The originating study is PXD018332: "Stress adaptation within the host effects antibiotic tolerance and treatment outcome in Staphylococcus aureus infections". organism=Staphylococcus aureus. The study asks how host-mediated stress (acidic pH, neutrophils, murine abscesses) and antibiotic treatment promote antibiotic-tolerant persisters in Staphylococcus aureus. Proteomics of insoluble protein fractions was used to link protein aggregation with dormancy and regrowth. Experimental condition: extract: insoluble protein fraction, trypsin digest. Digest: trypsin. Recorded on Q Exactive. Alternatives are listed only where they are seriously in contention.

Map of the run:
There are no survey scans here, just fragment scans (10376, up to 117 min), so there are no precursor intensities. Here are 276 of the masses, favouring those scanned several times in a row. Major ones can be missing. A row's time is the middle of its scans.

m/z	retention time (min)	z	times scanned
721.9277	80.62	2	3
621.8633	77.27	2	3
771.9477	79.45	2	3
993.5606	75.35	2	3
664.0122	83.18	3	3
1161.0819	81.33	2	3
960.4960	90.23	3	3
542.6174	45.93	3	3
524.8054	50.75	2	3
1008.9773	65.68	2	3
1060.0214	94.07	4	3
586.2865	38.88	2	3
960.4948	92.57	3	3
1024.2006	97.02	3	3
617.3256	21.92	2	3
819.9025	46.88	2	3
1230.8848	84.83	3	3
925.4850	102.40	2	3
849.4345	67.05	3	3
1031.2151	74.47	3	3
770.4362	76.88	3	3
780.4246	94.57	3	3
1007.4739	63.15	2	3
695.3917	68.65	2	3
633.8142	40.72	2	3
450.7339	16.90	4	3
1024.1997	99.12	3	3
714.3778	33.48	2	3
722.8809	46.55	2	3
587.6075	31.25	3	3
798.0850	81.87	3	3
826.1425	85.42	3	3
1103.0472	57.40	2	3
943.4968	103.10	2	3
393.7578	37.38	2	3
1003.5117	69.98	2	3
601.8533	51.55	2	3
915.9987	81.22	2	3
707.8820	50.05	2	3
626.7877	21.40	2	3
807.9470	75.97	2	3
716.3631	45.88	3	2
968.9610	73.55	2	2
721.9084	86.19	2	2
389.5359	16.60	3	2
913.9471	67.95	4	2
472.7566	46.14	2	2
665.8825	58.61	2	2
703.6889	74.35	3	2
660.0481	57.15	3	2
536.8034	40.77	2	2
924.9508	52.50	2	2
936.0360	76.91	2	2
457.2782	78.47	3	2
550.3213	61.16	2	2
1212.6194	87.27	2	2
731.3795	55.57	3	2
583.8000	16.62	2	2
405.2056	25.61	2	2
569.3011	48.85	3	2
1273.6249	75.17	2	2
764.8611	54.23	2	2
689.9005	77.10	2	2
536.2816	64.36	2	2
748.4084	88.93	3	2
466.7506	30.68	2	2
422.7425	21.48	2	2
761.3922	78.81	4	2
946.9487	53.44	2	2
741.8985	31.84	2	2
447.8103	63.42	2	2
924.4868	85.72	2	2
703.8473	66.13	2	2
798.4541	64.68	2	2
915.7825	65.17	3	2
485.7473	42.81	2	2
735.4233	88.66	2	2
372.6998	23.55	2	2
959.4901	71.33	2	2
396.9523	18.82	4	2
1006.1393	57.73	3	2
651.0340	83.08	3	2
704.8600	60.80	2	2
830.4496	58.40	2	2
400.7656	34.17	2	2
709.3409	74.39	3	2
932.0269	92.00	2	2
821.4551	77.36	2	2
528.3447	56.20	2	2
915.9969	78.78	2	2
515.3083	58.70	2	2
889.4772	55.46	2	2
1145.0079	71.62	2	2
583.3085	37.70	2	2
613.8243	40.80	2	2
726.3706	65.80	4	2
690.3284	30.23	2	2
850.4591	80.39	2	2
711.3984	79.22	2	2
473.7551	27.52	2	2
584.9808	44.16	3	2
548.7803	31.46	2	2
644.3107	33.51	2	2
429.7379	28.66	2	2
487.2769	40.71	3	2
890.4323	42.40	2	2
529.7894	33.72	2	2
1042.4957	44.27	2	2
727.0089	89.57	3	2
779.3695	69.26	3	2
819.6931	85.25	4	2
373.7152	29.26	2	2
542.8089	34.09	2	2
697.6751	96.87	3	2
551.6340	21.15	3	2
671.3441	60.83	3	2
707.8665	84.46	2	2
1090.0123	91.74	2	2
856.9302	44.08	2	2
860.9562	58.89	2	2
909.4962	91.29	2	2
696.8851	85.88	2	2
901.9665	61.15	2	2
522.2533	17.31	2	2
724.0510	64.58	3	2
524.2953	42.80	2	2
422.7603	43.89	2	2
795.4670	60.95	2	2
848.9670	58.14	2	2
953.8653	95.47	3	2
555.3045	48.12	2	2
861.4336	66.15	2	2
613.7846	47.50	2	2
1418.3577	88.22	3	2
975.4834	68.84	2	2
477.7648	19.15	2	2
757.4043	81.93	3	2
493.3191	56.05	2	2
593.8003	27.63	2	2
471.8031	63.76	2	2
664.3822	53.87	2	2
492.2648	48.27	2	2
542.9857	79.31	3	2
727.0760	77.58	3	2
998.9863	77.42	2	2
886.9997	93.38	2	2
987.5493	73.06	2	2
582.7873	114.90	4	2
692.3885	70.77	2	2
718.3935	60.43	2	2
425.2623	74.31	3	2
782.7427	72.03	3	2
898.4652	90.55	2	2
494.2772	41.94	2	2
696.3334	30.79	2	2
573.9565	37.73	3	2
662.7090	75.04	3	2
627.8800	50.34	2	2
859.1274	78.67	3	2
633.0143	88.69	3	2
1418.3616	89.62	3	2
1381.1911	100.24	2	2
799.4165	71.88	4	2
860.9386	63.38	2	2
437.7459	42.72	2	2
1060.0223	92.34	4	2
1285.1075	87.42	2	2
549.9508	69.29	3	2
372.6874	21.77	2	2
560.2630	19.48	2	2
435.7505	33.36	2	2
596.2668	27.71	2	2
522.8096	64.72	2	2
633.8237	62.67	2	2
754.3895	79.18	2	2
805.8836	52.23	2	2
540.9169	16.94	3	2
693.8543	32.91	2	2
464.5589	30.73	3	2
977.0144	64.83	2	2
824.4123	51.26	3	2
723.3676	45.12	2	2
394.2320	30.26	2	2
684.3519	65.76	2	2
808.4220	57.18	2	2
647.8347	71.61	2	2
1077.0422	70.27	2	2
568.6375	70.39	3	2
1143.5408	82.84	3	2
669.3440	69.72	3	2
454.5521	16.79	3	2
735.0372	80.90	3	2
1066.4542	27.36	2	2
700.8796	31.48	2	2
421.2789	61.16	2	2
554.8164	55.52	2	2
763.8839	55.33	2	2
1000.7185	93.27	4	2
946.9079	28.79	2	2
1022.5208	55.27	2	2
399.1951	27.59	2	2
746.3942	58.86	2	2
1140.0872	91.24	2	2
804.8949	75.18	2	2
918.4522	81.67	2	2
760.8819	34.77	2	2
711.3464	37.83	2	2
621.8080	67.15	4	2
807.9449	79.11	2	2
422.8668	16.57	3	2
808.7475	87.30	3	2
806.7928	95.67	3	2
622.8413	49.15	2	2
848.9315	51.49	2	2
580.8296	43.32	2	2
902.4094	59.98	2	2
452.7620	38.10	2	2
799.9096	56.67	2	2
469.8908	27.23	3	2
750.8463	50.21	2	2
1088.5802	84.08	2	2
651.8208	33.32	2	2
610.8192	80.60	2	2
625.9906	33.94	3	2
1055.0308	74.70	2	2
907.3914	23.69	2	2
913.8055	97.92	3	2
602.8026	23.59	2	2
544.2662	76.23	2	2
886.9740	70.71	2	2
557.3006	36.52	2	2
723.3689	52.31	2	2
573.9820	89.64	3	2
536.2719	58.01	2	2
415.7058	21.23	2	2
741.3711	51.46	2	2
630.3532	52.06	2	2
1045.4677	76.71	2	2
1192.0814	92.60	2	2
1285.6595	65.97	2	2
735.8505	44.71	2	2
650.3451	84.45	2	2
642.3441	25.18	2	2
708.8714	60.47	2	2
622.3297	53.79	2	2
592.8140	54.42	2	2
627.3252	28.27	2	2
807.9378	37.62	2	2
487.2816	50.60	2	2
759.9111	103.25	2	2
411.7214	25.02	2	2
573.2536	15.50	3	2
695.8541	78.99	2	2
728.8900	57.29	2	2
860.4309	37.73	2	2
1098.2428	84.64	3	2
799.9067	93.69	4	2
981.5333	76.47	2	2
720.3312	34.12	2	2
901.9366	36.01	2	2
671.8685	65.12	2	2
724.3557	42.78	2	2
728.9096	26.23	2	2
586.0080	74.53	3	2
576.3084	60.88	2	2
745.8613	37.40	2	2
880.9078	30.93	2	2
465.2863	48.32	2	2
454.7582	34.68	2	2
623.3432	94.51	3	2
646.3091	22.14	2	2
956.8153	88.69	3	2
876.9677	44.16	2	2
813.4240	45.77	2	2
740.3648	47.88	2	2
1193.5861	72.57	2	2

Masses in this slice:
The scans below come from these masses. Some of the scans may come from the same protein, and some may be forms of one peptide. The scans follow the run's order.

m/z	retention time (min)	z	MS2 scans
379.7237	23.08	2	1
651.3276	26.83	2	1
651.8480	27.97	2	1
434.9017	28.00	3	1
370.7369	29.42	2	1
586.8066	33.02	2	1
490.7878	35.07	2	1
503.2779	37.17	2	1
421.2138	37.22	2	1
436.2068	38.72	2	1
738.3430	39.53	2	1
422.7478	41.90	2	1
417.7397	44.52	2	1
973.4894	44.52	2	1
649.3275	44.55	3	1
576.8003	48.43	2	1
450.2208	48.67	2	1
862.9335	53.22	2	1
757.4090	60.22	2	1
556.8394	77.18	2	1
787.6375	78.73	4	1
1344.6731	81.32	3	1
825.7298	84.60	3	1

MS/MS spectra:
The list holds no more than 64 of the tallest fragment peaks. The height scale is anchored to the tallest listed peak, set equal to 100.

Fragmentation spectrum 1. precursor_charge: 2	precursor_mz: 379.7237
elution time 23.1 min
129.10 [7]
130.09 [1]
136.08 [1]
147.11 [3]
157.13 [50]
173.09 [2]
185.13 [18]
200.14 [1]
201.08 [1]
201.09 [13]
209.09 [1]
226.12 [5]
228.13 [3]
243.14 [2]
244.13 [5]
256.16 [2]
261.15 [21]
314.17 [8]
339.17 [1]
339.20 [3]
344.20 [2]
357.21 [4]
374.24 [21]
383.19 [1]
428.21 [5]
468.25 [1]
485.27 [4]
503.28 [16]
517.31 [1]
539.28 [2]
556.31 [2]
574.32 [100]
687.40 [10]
Proposed peptide: ALAELNK (confidence 90%) / ALAEINK (confidence 5%)
Assigned peaks (best match): 147.11 = y_1 | 261.15 = y_2 | 374.24 = y_3 | 503.28 = y_4 | 574.32 = y_5 | 687.40 = y_6 | 344.20 = y_6^2 | 185.13 = b_2 | 256.16 = b_3 | 129.10 = y_1-18 | 130.09 = y_1-17 | 243.14 = y_2-18 | 244.13 = y_2-17 | 357.21 = y_3-17 | 485.27 = y_4-18 | 556.31 = y_5-18 | 157.13 = a_2 | 173.09 = internal-AE-28 | 200.14 = internal-LN-28 | 201.09 = internal-AE | 228.13 = internal-LN | 314.17 = internal-LAE | 428.21 = internal-AELN

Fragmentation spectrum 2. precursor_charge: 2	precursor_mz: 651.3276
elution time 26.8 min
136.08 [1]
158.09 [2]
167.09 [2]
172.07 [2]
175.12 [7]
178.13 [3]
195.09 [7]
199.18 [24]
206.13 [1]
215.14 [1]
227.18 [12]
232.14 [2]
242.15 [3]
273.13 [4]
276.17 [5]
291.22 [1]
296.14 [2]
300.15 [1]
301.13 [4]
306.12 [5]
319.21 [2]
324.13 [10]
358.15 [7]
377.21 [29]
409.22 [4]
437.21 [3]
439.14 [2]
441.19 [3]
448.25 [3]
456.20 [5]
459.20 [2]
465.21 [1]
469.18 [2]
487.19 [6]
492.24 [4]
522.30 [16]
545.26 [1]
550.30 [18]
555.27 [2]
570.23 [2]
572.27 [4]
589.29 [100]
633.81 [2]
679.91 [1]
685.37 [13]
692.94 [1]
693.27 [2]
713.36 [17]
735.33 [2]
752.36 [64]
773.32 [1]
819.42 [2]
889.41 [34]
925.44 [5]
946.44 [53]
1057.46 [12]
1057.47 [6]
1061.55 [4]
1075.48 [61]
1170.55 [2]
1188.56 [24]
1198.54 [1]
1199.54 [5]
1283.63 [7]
Proposed peptide: LLEGHYPDTTR (confidence 99%)
Assigned peaks: 175.12 = y_1 | 276.17 = y_2 | 377.21 = y_3 | 492.24 = y_4 | 589.29 = y_5 | 752.36 = y_6 | 889.41 = y_7 | 946.44 = y_8 | 1075.48 = y_9 | 1188.56 = y_10 | 227.18 = b_2 | 550.30 = b_5 | 713.36 = b_6 | 925.44 = b_8 | 158.09 = y_1-17 | 572.27 = y_5-17 | 735.33 = y_6-17 | 465.21 = y_8-17^2 | 1057.47 = y_9-18 | 1170.55 = y_10-18 | 555.27 = b_10-18^2 | 199.18 = a_2 | 522.30 = a_5 | 685.37 = a_6 | 167.09 = internal-GH-28 | 195.09 = internal-GH | 273.13 = internal-HY-28 | 300.15 = internal-LEG | 301.13 = internal-HY | 306.12 = internal-EGH-18 | 324.13 = internal-EGH | 358.15 = internal-GHY | 437.21 = internal-LEGH | 487.19 = internal-EGHY | 136.08 = Y immonium

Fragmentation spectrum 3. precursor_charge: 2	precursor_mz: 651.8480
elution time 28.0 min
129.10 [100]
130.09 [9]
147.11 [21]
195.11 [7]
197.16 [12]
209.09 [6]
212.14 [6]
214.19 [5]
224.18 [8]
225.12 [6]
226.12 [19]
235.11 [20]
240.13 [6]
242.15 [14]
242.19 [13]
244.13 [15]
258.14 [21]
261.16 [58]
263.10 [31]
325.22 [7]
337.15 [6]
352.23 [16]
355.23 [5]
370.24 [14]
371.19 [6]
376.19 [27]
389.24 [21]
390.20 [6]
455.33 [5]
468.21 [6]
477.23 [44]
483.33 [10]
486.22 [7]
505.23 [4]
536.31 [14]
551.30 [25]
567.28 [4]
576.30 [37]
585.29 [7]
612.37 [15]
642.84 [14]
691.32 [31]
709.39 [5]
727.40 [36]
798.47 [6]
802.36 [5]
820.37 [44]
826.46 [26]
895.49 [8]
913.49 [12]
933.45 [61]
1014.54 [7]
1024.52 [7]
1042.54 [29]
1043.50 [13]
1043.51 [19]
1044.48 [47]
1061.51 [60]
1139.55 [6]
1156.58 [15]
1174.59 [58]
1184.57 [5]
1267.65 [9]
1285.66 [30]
Proposed peptide: KLQLEDVSENK (confidence 99%)
Assigned peaks: 147.11 = y_1 | 261.16 = y_2 | 390.20 = y_3 | 477.23 = y_4 | 576.30 = y_5 | 691.32 = y_6 | 820.37 = y_7 | 933.45 = y_8 | 1061.51 = y_9 | 1174.59 = y_10 | 242.19 = b_2 | 370.24 = b_3 | 483.33 = b_4 | 612.37 = b_5 | 727.40 = b_6 | 826.46 = b_7 | 913.49 = b_8 | 1042.54 = b_9 | 1156.58 = b_10 | 129.10 = y_1-18 | 130.09 = y_1-17 | 244.13 = y_2-17 | 802.36 = y_7-18 | 1043.50 = y_9-18 | 1044.48 = y_9-17 | 224.18 = b_2-18 | 352.23 = b_3-18 | 709.39 = b_6-18 | 895.49 = b_8-18 | 1024.52 = b_9-18 | 1139.55 = b_10-17 | 214.19 = a_2 | 455.33 = a_4 | 798.47 = a_7 | 1014.54 = a_9 | 642.84 = parent-18^2 | 242.15 = internal-LQ | 355.23 = internal-LQL | 371.19 = internal-QLE | 486.22 = internal-QLED

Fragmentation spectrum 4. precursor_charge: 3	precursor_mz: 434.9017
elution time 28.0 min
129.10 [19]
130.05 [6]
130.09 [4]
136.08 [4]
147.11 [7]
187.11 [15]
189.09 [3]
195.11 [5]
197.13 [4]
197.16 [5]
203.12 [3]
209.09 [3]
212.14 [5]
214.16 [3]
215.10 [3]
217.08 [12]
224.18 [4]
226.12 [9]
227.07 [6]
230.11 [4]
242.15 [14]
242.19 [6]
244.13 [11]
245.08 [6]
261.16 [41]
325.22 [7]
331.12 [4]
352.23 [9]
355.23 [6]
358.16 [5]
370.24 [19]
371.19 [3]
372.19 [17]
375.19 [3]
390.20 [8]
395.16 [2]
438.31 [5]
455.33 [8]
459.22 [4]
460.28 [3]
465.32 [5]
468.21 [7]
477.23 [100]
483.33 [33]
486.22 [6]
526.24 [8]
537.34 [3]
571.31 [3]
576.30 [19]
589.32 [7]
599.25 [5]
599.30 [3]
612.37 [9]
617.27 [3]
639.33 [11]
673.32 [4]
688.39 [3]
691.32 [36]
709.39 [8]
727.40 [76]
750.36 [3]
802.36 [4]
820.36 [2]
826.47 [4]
The same neutral mass as scan 3, in a different charge state and at about the same time. Shared peaks include scan 3's b_7, y_1, y_2, y_3, y_4, y_5, y_6 and y_7.
Proposed peptide: KLQLEDVSENK (confidence 99%)
Assigned peaks: 147.11 = y_1 | 261.16 = y_2 | 390.20 = y_3 | 477.23 = y_4 | 576.30 = y_5 | 691.32 = y_6 | 820.36 = y_7 | 242.19 = b_2 | 370.24 = b_3 | 483.33 = b_4 | 612.37 = b_5 | 727.40 = b_6 | 826.47 = b_7 | 129.10 = y_1-18 | 130.09 = y_1-17 | 244.13 = y_2-17 | 372.19 = y_3-18 | 459.22 = y_4-18 | 230.11 = y_4-18^2 | 673.32 = y_6-18 | 802.36 = y_7-18 | 224.18 = b_2-18 | 352.23 = b_3-18 | 465.32 = b_4-18 | 709.39 = b_6-18 | 455.33 = a_4 | 187.11 = internal-VS | 189.09 = internal-SE-28 | 214.16 = internal-LQ-28 | 215.10 = internal-DV | 217.08 = internal-SE | 227.07 = internal-ED-18 | 242.15 = internal-LQ | 245.08 = internal-ED | 331.12 = internal-SEN | 355.23 = internal-LQL | 358.16 = internal-LED | 371.19 = internal-QLE | 486.22 = internal-QLED
Likely interfering peptide: TQHYSVEEAIK, charge 3, m/z 435.55; its peaks: 460.28 = y_4 | 589.32 = y_5 | 617.27 = b_5 | 688.39 = y_6

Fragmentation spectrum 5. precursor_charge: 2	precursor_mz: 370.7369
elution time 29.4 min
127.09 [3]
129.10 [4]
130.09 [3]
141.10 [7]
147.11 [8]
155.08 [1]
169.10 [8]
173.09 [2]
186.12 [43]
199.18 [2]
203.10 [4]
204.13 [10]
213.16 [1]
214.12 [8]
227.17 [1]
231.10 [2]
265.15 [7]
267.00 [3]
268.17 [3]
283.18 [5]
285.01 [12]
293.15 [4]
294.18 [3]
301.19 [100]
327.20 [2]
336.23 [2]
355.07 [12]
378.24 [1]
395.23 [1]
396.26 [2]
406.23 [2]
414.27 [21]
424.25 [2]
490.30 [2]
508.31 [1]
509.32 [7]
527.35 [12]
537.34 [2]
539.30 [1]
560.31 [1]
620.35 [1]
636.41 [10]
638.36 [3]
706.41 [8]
Proposed peptide: NVIIPGK (confidence 99%)
Assigned peaks: 147.11 = y_1 | 204.13 = y_2 | 301.19 = y_3 | 414.27 = y_4 | 527.35 = y_5 | 214.12 = b_2 | 327.20 = b_3 | 537.34 = b_5 | 129.10 = y_1-18 | 130.09 = y_1-17 | 283.18 = y_3-18 | 396.26 = y_4-18 | 186.12 = a_2 | 127.09 = internal-PG-28 | 155.08 = internal-PG | 199.18 = internal-II-28 | 213.16 = internal-VI | 227.17 = internal-II | 268.17 = internal-IPG

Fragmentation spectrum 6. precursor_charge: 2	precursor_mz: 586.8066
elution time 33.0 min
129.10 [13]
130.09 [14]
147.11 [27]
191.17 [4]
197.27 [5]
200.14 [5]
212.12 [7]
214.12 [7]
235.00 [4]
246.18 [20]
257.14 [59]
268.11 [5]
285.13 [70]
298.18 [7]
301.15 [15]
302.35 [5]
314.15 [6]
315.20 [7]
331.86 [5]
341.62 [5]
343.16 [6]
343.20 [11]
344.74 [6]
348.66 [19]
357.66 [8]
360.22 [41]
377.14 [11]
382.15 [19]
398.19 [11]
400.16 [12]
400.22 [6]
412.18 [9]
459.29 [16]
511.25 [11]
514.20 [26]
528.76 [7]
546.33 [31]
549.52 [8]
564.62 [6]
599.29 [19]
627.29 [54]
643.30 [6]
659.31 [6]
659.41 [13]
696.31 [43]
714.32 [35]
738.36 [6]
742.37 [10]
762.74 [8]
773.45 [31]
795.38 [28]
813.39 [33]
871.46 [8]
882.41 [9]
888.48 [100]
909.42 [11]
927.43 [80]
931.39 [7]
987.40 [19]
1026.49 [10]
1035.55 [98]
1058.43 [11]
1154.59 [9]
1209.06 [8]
Proposed peptide: HFDNISVNVK (confidence 99%)
Assigned peaks: 147.11 = y_1 | 246.18 = y_2 | 360.22 = y_3 | 459.29 = y_4 | 546.33 = y_5 | 659.41 = y_6 | 773.45 = y_7 | 888.48 = y_8 | 1035.55 = y_9 | 285.13 = b_2 | 400.16 = b_3 | 514.20 = b_4 | 627.29 = b_5 | 314.15 = b_5^2 | 714.32 = b_6 | 357.66 = b_6^2 | 813.39 = b_7 | 927.43 = b_8 | 1026.49 = b_9 | 129.10 = y_1-18 | 130.09 = y_1-17 | 343.20 = y_3-17 | 871.46 = y_8-17 | 382.15 = b_3-18 | 696.31 = b_6-18 | 348.66 = b_6-18^2 | 795.38 = b_7-18 | 398.19 = b_7-18^2 | 909.42 = b_8-18 | 257.14 = a_2 | 599.29 = a_5 | 214.12 = internal-VN | 301.15 = internal-SVN | 343.16 = internal-DNI | 377.14 = internal-FDN | 400.22 = internal-SVNV

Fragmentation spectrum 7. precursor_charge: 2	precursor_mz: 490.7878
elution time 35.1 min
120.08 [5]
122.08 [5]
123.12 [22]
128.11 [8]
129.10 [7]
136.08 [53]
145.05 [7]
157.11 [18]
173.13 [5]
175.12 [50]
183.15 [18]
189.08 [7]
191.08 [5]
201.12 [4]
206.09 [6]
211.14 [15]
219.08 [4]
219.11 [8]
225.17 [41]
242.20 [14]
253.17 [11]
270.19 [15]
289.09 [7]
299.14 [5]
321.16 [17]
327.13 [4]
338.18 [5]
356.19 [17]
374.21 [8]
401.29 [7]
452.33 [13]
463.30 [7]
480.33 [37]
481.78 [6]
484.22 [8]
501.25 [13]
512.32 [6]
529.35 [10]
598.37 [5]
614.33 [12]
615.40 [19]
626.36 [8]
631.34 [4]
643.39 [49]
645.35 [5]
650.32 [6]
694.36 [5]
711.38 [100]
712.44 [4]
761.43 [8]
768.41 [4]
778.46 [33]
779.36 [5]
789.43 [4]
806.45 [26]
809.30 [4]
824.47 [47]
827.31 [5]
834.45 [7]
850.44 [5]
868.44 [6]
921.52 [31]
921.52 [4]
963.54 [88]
Proposed peptide: RLPLYYR (confidence 99%)
Assigned peaks: 175.12 = y_1 | 338.18 = y_2 | 501.25 = y_3 | 614.33 = y_4 | 711.38 = y_5 | 356.19 = y_5^2 | 824.47 = y_6 | 270.19 = b_2 | 480.33 = b_4 | 643.39 = b_5 | 806.45 = b_6 | 157.11 = y_1-18 | 321.16 = y_2-17 | 484.22 = y_3-17 | 694.36 = y_5-17 | 253.17 = b_2-17 | 463.30 = b_4-17 | 626.36 = b_5-17 | 789.43 = b_6-17 | 242.20 = a_2 | 452.33 = a_4 | 615.40 = a_5 | 778.46 = a_6 | 481.78 = parent-18^2 | 183.15 = internal-LP-28 | 211.14 = internal-LP | 299.14 = internal-YY-28 | 327.13 = internal-YY | 374.21 = internal-PLY | 136.08 = Y immonium

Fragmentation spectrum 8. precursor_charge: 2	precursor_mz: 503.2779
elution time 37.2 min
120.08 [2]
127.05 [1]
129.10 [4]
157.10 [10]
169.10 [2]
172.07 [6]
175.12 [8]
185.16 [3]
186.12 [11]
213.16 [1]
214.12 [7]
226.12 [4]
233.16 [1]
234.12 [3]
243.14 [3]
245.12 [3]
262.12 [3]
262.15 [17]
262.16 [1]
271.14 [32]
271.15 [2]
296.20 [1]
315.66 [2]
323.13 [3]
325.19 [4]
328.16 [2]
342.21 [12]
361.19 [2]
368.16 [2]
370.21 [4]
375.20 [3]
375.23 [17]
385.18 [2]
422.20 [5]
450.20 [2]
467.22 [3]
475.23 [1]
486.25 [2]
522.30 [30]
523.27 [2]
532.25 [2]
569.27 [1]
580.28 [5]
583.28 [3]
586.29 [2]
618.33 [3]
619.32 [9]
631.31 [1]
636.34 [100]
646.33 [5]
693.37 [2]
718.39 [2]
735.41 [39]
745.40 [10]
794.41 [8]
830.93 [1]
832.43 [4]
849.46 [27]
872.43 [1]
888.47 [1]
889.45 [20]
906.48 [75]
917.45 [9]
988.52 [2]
Proposed peptide: VGNVNFISR (confidence 99%)
Assigned peaks: 175.12 = y_1 | 262.15 = y_2 | 375.23 = y_3 | 522.30 = y_4 | 636.34 = y_5 | 735.41 = y_6 | 849.46 = y_7 | 906.48 = y_8 | 157.10 = b_2 | 271.14 = b_3 | 370.21 = b_4 | 631.31 = b_6 | 245.12 = y_2-17 | 618.33 = y_5-18 | 619.32 = y_5-17 | 718.39 = y_6-17 | 832.43 = y_7-17 | 888.47 = y_8-18 | 889.45 = y_8-17 | 467.22 = b_5-17 | 129.10 = a_2 | 243.14 = a_3 | 342.21 = a_4 | 172.07 = internal-GN | 186.12 = internal-NV-28 | 214.12 = internal-NV | 234.12 = internal-NF-28 | 262.12 = internal-NF | 328.16 = internal-NVN | 361.19 = internal-VNF | 375.20 = internal-NFI | 385.18 = internal-GNVN | 475.23 = internal-NVNF | 120.08 = F immonium

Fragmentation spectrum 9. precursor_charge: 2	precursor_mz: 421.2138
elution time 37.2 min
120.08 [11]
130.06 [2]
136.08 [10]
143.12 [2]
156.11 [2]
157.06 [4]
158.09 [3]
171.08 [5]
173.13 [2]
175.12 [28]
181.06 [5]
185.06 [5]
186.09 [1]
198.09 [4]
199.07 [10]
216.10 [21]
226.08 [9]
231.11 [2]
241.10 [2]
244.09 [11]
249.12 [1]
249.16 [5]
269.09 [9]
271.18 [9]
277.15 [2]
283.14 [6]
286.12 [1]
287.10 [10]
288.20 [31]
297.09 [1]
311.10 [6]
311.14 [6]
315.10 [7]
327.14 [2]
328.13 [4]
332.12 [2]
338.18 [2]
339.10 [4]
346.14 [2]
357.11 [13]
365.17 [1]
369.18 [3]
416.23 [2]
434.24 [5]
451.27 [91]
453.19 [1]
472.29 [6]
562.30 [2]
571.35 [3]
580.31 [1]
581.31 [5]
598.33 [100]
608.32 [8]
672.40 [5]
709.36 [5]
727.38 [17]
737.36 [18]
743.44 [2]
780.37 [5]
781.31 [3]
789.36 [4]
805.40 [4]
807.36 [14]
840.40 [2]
Proposed peptide: no reliable match

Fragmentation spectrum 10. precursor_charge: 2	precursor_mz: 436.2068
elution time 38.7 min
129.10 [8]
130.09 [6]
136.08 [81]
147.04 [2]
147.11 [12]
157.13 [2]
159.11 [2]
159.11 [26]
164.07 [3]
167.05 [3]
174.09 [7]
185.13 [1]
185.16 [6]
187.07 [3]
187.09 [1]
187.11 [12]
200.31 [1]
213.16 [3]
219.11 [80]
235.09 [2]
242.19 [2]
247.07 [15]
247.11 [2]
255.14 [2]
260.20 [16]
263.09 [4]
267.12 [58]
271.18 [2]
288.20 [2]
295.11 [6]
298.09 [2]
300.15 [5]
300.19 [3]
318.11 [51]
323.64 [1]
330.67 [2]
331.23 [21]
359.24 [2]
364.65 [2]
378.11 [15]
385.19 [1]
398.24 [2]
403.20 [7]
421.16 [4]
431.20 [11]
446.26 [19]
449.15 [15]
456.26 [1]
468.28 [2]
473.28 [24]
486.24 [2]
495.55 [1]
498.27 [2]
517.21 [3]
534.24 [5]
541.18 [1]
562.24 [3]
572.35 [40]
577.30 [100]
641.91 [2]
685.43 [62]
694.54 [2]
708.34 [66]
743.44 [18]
Proposed peptide: YMMDALK (confidence 99%)
Assigned peaks: 147.11 = y_1 | 260.20 = y_2 | 331.23 = y_3 | 446.26 = y_4 | 577.30 = y_5 | 708.34 = y_6 | 295.11 = b_2 | 541.18 = b_4 | 129.10 = y_1-18 | 130.09 = y_1-17 | 242.19 = y_2-18 | 267.12 = a_2 | 157.13 = internal-AL-28 | 185.13 = internal-AL | 187.07 = internal-DA | 235.09 = internal-MM-28 | 247.07 = internal-MD | 263.09 = internal-MM | 300.15 = internal-DAL | 318.11 = internal-MDA | 378.11 = internal-MMD | 431.20 = internal-MDAL | 449.15 = internal-MMDA | 136.08 = Y immonium

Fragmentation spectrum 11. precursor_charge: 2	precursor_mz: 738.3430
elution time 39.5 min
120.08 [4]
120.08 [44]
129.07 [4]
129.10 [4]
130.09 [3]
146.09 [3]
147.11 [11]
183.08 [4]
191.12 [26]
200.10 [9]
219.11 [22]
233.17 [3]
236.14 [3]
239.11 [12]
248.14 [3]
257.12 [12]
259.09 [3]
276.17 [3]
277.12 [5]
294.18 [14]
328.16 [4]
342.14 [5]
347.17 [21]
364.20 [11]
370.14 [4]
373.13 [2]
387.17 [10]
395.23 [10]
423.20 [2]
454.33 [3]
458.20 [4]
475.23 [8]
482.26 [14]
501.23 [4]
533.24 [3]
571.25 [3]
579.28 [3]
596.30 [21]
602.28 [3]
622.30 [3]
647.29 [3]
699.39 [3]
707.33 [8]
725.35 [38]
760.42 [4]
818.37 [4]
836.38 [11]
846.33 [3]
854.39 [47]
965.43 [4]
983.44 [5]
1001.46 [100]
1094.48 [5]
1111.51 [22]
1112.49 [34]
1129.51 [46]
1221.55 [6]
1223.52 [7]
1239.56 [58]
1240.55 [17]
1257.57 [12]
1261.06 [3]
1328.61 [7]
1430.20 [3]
Proposed peptide: FAQQFEENSTFK (confidence 99%)
Assigned peaks: 147.11 = y_1 | 294.18 = y_2 | 395.23 = y_3 | 482.26 = y_4 | 596.30 = y_5 | 725.35 = y_6 | 854.39 = y_7 | 1001.46 = y_8 | 501.23 = y_8^2 | 1129.51 = y_9 | 1257.57 = y_10 | 1328.61 = y_11 | 219.11 = b_2 | 347.17 = b_3 | 475.23 = b_4 | 622.30 = b_5 | 129.10 = y_1-18 | 130.09 = y_1-17 | 276.17 = y_2-18 | 579.28 = y_5-17 | 707.33 = y_6-18 | 836.38 = y_7-18 | 983.44 = y_8-18 | 1111.51 = y_9-18 | 1112.49 = y_9-17 | 1239.56 = y_10-18 | 1240.55 = y_10-17 | 458.20 = b_4-17 | 191.12 = a_2 | 200.10 = internal-AQ | 257.12 = internal-QQ | 259.09 = internal-EE | 277.12 = internal-FE | 328.16 = internal-AQQ | 373.13 = internal-EEN | 120.08 = F immonium

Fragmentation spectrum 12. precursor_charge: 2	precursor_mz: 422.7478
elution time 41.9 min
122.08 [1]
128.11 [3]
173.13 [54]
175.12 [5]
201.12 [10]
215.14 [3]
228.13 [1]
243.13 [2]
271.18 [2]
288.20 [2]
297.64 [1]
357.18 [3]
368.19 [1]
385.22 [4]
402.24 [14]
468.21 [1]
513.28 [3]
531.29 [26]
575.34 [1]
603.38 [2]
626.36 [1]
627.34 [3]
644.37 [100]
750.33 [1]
Proposed peptide: LSEIINR (confidence 45%) / LSIEINR (confidence 15%)
Assigned peaks (best match): 175.12 = y_1 | 402.24 = y_3 | 644.37 = y_5 | 201.12 = b_2 | 385.22 = y_3-17 | 626.36 = y_5-18 | 627.34 = y_5-17 | 173.13 = a_2 | 215.14 = internal-EI-28 | 228.13 = internal-IN | 243.13 = internal-EI

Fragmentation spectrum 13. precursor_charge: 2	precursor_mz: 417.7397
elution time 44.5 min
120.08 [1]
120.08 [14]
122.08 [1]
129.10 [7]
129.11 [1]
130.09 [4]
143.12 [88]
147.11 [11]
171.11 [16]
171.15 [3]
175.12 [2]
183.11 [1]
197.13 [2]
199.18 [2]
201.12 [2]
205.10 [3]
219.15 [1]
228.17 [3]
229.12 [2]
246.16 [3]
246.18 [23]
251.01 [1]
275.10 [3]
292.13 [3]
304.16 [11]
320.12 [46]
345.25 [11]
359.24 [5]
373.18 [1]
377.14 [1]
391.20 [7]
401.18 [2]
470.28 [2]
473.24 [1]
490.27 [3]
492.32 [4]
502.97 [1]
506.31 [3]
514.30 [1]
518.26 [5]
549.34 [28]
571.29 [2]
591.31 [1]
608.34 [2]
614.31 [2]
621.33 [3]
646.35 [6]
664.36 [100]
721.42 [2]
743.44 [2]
Proposed peptide: GLDGFVVK (confidence 99%)
Assigned peaks: 147.11 = y_1 | 246.18 = y_2 | 345.25 = y_3 | 492.32 = y_4 | 549.34 = y_5 | 664.36 = y_6 | 171.11 = b_2 | 129.10 = y_1-18 | 130.09 = y_1-17 | 228.17 = y_2-18 | 646.35 = y_6-18 | 571.29 = b_6-18 | 143.12 = a_2 | 201.12 = internal-LD-28 | 205.10 = internal-GF | 229.12 = internal-LD | 304.16 = internal-GFV | 320.12 = internal-DGF | 120.08 = F immonium

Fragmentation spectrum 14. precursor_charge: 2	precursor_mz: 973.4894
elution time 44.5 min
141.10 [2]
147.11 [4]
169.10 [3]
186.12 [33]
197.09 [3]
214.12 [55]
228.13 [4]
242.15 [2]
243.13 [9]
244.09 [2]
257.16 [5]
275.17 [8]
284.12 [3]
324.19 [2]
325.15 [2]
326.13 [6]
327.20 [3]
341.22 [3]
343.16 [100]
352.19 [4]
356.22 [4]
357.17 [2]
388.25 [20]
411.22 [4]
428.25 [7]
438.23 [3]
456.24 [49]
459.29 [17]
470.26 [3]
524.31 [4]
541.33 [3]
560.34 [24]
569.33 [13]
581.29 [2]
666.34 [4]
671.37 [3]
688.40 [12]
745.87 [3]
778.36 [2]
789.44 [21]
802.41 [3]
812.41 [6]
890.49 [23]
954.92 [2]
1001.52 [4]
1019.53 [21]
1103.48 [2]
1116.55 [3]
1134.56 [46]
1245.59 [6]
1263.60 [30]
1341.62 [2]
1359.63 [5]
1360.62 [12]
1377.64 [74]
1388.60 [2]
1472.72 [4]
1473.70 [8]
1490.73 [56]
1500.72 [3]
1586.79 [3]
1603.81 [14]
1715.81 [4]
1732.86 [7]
Proposed peptide: NVEILNEDETTQTALQK (confidence 99%)
Assigned peaks: 147.11 = y_1 | 275.17 = y_2 | 388.25 = y_3 | 459.29 = y_4 | 560.34 = y_5 | 688.40 = y_6 | 789.44 = y_7 | 890.49 = y_8 | 1019.53 = y_9 | 1134.56 = y_10 | 1263.60 = y_11 | 1377.64 = y_12 | 1490.73 = y_13 | 745.87 = y_13^2 | 1603.81 = y_14 | 802.41 = y_14^2 | 1732.86 = y_15 | 214.12 = b_2 | 343.16 = b_3 | 456.24 = b_4 | 569.33 = b_5 | 812.41 = b_7 | 257.16 = y_2-18 | 671.37 = y_6-17 | 1001.52 = y_9-18 | 1116.55 = y_10-18 | 1245.59 = y_11-18 | 1359.63 = y_12-18 | 1360.62 = y_12-17 | 1472.72 = y_13-18 | 1473.70 = y_13-17 | 1586.79 = y_14-17 | 197.09 = b_2-17 | 325.15 = b_3-18 | 326.13 = b_3-17 | 438.23 = b_4-18 | 666.34 = b_6-17 | 186.12 = a_2 | 428.25 = a_4 | 541.33 = a_5 | 228.13 = internal-LN | 242.15 = internal-LQ | 243.13 = internal-EI | 244.09 = internal-NE | 341.22 = internal-ILN | 356.22 = internal-EIL | 357.17 = internal-LNE | 470.26 = internal-EILN

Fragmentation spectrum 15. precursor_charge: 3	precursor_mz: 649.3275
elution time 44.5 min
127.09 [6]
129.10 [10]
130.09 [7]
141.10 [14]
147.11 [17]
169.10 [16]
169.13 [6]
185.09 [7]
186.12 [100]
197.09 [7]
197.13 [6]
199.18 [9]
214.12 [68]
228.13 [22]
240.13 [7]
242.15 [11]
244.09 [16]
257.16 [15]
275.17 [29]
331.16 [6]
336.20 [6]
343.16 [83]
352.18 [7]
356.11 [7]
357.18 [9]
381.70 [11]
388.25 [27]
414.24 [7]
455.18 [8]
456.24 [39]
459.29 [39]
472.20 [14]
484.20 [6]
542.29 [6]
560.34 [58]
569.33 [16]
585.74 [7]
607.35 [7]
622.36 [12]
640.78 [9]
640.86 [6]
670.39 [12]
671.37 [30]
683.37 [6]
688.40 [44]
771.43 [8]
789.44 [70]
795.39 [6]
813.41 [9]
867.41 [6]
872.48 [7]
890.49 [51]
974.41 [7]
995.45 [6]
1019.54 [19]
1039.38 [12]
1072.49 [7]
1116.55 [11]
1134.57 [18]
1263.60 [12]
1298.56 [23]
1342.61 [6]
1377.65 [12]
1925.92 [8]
Same neutral mass as scan 14, at another charge and at about the same time. Recurring here: scan 14's y_5, y_6, y_7, y_8, y_9, y_10, y_11 and y_12.
Proposed peptide: NVEILNEDETTQTALQK (confidence 99%)
Assigned peaks: 147.11 = y_1 | 275.17 = y_2 | 388.25 = y_3 | 459.29 = y_4 | 560.34 = y_5 | 688.40 = y_6 | 789.44 = y_7 | 890.49 = y_8 | 1019.54 = y_9 | 1134.57 = y_10 | 1263.60 = y_11 | 1377.65 = y_12 | 214.12 = b_2 | 343.16 = b_3 | 456.24 = b_4 | 569.33 = b_5 | 683.37 = b_6 | 129.10 = y_1-18 | 130.09 = y_1-17 | 257.16 = y_2-18 | 670.39 = y_6-18 | 671.37 = y_6-17 | 771.43 = y_7-18 | 872.48 = y_8-18 | 1116.55 = y_10-18 | 197.09 = b_2-17 | 795.39 = b_7-17 | 186.12 = a_2 | 228.13 = internal-LN | 242.15 = internal-LQ | 244.09 = internal-NE | 331.16 = internal-TTQ | 357.18 = internal-LNE | 414.24 = internal-QTAL | 472.20 = internal-LNED

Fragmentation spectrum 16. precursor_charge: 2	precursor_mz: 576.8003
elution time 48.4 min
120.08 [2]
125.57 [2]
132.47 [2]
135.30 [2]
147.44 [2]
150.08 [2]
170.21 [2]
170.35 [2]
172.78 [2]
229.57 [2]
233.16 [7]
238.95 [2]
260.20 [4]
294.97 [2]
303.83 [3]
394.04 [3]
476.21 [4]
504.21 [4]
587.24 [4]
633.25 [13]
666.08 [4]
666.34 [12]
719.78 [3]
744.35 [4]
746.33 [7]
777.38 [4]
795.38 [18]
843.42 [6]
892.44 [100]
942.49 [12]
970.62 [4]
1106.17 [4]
Proposed peptide: LFPENYEIK (confidence 98%)
Assigned peaks: 260.20 = y_2 | 666.34 = y_5 | 795.38 = y_6 | 892.44 = y_7 | 777.38 = y_6-18 | 233.16 = a_2 | 504.21 = internal-PENY | 633.25 = internal-PENYE | 746.33 = internal-PENYEI | 120.08 = F immonium

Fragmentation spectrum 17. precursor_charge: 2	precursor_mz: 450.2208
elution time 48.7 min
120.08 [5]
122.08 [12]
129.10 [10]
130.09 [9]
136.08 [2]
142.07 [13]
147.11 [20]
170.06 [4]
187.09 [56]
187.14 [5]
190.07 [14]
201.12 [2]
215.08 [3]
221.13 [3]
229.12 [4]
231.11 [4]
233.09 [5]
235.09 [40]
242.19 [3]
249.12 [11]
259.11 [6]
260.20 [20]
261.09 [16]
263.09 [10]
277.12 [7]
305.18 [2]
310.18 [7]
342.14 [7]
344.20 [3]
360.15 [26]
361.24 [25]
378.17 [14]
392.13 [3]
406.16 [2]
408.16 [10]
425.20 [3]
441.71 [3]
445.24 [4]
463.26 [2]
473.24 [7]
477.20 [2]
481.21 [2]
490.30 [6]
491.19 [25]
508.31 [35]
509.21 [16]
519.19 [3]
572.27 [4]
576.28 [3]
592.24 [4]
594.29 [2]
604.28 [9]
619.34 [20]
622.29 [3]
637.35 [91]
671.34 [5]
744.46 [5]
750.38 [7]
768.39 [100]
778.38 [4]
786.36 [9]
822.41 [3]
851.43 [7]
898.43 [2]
Proposed peptide: MMEFTIK (confidence 99%)
Assigned peaks: 147.11 = y_1 | 260.20 = y_2 | 361.24 = y_3 | 508.31 = y_4 | 637.35 = y_5 | 768.39 = y_6 | 263.09 = b_2 | 392.13 = b_3 | 129.10 = y_1-18 | 130.09 = y_1-17 | 242.19 = y_2-18 | 490.30 = y_4-18 | 619.34 = y_5-18 | 310.18 = y_5-18^2 | 750.38 = y_6-18 | 235.09 = a_2 | 441.71 = parent-17^2 | 221.13 = internal-FT-28 | 231.11 = internal-FT-18 | 233.09 = internal-ME-28 | 249.12 = internal-FT | 259.11 = internal-EF-18 | 261.09 = internal-ME | 277.12 = internal-EF | 360.15 = internal-EFT-18 | 378.17 = internal-EFT | 408.16 = internal-MEF | 509.21 = internal-MEFT | 120.08 = F immonium

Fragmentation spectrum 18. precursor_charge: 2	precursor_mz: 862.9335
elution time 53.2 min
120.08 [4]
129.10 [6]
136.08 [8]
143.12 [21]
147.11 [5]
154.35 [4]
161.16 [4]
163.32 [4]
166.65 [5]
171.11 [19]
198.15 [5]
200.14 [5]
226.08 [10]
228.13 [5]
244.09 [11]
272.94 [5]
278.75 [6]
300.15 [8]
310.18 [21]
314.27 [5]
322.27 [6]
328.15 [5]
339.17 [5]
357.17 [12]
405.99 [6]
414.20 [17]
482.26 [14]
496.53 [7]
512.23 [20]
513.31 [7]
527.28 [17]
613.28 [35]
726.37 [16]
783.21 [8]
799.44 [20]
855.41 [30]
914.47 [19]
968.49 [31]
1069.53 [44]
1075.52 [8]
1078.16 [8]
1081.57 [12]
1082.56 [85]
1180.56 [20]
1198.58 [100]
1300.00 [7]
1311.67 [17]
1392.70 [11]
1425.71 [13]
Proposed peptide: AVENIETLEITSDYK (confidence 99%)
Assigned peaks: 147.11 = y_1 | 310.18 = y_2 | 512.23 = y_4 | 613.28 = y_5 | 726.37 = y_6 | 855.41 = y_7 | 968.49 = y_8 | 1069.53 = y_9 | 1198.58 = y_10 | 1311.67 = y_11 | 1425.71 = y_12 | 171.11 = b_2 | 300.15 = b_3 | 414.20 = b_4 | 527.28 = b_5 | 129.10 = y_1-18 | 1180.56 = y_10-18 | 143.12 = a_2 | 200.14 = internal-NI-28 | 226.08 = internal-EN-18 | 228.13 = internal-NI | 244.09 = internal-EN | 339.17 = internal-ENI-18 | 357.17 = internal-ENI | 136.08 = Y immonium

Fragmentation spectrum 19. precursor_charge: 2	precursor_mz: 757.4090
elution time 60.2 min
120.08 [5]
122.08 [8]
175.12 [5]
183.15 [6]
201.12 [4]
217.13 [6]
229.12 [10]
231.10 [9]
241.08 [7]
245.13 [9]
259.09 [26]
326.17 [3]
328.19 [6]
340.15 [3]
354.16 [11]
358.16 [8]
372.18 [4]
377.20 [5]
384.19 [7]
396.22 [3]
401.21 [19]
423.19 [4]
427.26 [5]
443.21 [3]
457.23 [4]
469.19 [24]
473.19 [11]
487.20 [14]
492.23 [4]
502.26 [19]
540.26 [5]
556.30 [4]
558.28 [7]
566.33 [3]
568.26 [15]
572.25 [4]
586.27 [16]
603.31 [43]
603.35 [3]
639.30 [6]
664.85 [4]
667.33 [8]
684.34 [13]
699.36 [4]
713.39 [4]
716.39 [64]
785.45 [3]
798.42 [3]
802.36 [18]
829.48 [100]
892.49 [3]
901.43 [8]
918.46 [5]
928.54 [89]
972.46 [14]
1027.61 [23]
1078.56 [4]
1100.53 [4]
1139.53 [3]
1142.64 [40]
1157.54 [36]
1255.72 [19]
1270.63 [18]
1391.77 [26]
Proposed peptide: EEIDVVILTTPER (confidence 99%)
Assigned peaks: 175.12 = y_1 | 401.21 = y_3 | 502.26 = y_4 | 603.31 = y_5 | 716.39 = y_6 | 829.48 = y_7 | 928.54 = y_8 | 1027.61 = y_9 | 1142.64 = y_10 | 1255.72 = y_11 | 259.09 = b_2 | 372.18 = b_3 | 487.20 = b_4 | 586.27 = b_5 | 798.42 = b_7 | 384.19 = y_3-17 | 241.08 = b_2-18 | 354.16 = b_3-18 | 469.19 = b_4-18 | 568.26 = b_5-18 | 667.33 = b_6-18 | 231.10 = a_2 | 558.28 = a_5 | 201.12 = internal-ID-28 | 229.12 = internal-ID | 328.19 = internal-IDV | 340.15 = internal-EID-18 | 358.16 = internal-EID | 427.26 = internal-IDVV | 457.23 = internal-EIDV
Likely interfering peptide: FPLGQAVYFDTEK, charge 2, m/z 757.88; its peaks: 245.13 = b_2 | 377.20 = y_3 | 492.23 = y_4 | 639.30 = y_5 | 713.39 = b_7 | 802.36 = y_6 | 901.43 = y_7 | 972.46 = y_8 | 1100.53 = y_9 | 1157.54 = y_10 | 1270.63 = y_11

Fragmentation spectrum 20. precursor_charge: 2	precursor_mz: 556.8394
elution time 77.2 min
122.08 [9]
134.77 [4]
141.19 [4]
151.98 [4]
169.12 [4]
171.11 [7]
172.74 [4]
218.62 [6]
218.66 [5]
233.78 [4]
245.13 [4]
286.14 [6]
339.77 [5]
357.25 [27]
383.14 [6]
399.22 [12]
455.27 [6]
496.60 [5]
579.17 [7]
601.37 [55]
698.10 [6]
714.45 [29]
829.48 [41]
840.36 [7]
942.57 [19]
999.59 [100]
Proposed peptide: IGLDLPFPIK (confidence 99%)
Assigned peaks: 357.25 = y_3 | 601.37 = y_5 | 714.45 = y_6 | 829.48 = y_7 | 942.57 = y_8 | 999.59 = y_9 | 171.11 = b_2 | 399.22 = b_4 | 245.13 = internal-PF | 286.14 = internal-GLD | 455.27 = internal-LPFP

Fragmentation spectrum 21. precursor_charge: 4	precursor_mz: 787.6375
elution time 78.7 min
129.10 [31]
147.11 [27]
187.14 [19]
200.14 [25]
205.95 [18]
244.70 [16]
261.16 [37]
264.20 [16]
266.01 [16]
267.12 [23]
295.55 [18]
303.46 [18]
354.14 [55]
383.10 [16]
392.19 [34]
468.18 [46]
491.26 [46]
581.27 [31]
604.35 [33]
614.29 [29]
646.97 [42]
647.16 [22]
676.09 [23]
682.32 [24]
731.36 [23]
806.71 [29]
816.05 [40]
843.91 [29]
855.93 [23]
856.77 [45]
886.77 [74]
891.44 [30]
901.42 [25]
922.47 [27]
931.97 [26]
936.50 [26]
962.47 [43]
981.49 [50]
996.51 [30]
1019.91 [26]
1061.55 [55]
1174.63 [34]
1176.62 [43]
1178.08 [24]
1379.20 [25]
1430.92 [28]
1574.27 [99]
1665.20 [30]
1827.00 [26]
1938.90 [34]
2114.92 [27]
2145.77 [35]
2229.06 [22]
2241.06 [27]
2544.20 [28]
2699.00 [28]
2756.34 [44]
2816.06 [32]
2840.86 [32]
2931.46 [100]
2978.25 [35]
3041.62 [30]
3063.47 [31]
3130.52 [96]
Proposed peptide: SEHNITIISITHDLSEAMEADHVIVMNK (confidence 90%)
Assigned peaks: 147.11 = y_1 | 261.16 = y_2 | 392.19 = y_3 | 491.26 = y_4 | 604.35 = y_5 | 843.91 = y_15^2 | 901.42 = y_16^2 | 1938.90 = y_17 | 646.97 = y_17^3 | 2931.46 = y_26 | 354.14 = b_3 | 468.18 = b_4 | 581.27 = b_5 | 682.32 = b_6 | 731.36 = b_13^2 | 2544.20 = b_23 | 2756.34 = b_25 | 129.10 = y_1-18 | 1574.27 = parent^2

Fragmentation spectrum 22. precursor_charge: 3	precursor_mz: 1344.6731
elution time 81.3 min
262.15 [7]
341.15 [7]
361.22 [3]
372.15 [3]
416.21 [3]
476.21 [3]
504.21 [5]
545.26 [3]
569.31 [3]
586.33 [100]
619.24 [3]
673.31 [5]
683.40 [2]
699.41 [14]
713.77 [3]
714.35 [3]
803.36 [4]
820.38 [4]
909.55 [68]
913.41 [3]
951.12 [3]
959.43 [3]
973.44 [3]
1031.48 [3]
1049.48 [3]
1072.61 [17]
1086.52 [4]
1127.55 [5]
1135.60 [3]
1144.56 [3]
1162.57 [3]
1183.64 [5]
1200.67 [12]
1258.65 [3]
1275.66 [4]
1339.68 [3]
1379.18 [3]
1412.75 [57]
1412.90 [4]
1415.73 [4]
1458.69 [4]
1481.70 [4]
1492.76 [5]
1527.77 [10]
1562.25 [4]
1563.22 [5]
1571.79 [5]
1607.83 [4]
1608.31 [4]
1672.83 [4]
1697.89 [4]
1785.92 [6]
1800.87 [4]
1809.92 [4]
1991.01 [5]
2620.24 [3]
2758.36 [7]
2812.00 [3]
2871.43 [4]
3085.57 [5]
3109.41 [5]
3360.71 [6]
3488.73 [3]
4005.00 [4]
Proposed peptide: LSTNEQFQTLITSGHSEFNLSGLDPDQYPLLPQVSR (confidence 98%)
Assigned peaks: 262.15 = y_2 | 361.22 = y_3 | 586.33 = y_5 | 699.41 = y_6 | 909.55 = y_8 | 1072.61 = y_9 | 1200.67 = y_10 | 1412.75 = y_12 | 1527.77 = y_13 | 1697.89 = y_15 | 1379.18 = y_25^2 | 416.21 = b_4 | 545.26 = b_5 | 673.31 = b_6 | 820.38 = b_7 | 1049.48 = b_9 | 1162.57 = b_10 | 1275.66 = b_11 | 2620.24 = b_24 | 569.31 = y_5-17 | 1183.64 = y_10-17 | 803.36 = b_7-17 | 1031.48 = b_9-18 | 341.15 = internal-PDQ | 372.15 = internal-NEQ | 504.21 = internal-PDQY | 714.35 = internal-PDQYPL

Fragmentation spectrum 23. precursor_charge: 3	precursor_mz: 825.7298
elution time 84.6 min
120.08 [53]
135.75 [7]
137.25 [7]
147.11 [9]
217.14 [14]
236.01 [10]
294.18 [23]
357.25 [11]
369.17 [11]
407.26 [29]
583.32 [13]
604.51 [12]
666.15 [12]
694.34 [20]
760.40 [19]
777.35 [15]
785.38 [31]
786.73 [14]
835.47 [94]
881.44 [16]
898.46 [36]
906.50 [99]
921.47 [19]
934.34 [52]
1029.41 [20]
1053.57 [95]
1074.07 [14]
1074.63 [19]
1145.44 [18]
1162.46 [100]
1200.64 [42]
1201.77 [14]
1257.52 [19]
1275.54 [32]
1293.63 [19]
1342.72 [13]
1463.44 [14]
Proposed peptide: IMSDNEEDIDIFFASNQVLFK (confidence 90%)
Assigned peaks: 147.11 = y_1 | 294.18 = y_2 | 407.26 = y_3 | 835.47 = y_7 | 906.50 = y_8 | 1053.57 = y_9 | 1200.64 = y_10 | 934.34 = b_8 | 1162.46 = b_10 | 1275.54 = b_11 | 1029.41 = b_9-18 | 1145.44 = b_10-17 | 1257.52 = b_11-18 | 217.14 = a_2 | 120.08 = F immonium
Likely interfering peptide: QGVQGISDLIAVSGEVNLDFADVK, charge 3, m/z 825.43; its peaks: 583.32 = b_6 | 694.34 = y_6 | 785.38 = b_8 | 898.46 = b_9 | 921.47 = y_8 | 1293.63 = y_12

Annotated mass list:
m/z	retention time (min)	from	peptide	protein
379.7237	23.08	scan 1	ALAELNK	dnaN
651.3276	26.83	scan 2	LLEGHYPDTTR	dnaN
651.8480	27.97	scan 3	KLQLEDVSENK	dnaN
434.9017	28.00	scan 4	KLQLEDVSENK	dnaN
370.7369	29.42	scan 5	NVIIPGK	dnaN
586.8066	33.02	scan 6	HFDNISVNVK	a variant or close relative of thiI
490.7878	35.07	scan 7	RLPLYYR	rex
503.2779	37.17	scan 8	VGNVNFISR	dnaN
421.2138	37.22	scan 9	unlabelled	-
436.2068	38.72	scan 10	YMMDALK	dnaN
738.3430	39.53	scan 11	FAQQFEENSTFK	thiI
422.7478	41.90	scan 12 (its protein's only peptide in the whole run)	LSEIINR (only a guess)	norG, if the peptide is right (rests on one peptide)
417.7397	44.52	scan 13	GLDGFVVK	thiI
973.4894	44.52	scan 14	NVEILNEDETTQTALQK	rplQ
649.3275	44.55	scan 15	NVEILNEDETTQTALQK	rplQ
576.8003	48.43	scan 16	LFPENYEIK	dnaN
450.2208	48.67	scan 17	MMEFTIK	dnaN
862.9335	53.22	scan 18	AVENIETLEITSDYK	thiI
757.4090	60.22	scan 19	EEIDVVILTTPER	rex
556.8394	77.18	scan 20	IGLDLPFPIK	ecfA1
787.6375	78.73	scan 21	SEHNITIISITHDLSEAMEADHVIVMNK	ecfA1
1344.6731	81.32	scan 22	LSTNEQFQTLITSGHSEFNLSGLDPDQYPLLPQVSR	dnaN
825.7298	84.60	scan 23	IMSDNEEDIDIFFASNQVLFK	dnaN

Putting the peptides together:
- Scans 1, 2, 3, 4, 5, 8, 10, 16, 17, 22 and 23: 10 peptides of Beta sliding clamp (dnaN, P0A024). These scans cover residues 1-7, 97-132, 189-263 and 333-339 of its 377 residues.
- Scans 6, 11, 13 and 18: 4 peptides of Probable tRNA sulfurtransferase (thiI, Q931P5) or of its close relatives.
- Scans 7 and 19: 2 peptides of Redox-sensing transcriptional repressor Rex (rex, P60385). These scans cover residues 14-20 and 145-157 of its 211 residues.
- Scans 20 and 21: 2 peptides of Energy-coupling factor transporter ATP-binding protein EcfA1 (ecfA1, Q99S47). These scans cover residues 190-217 and 239-248 of its 269 residues.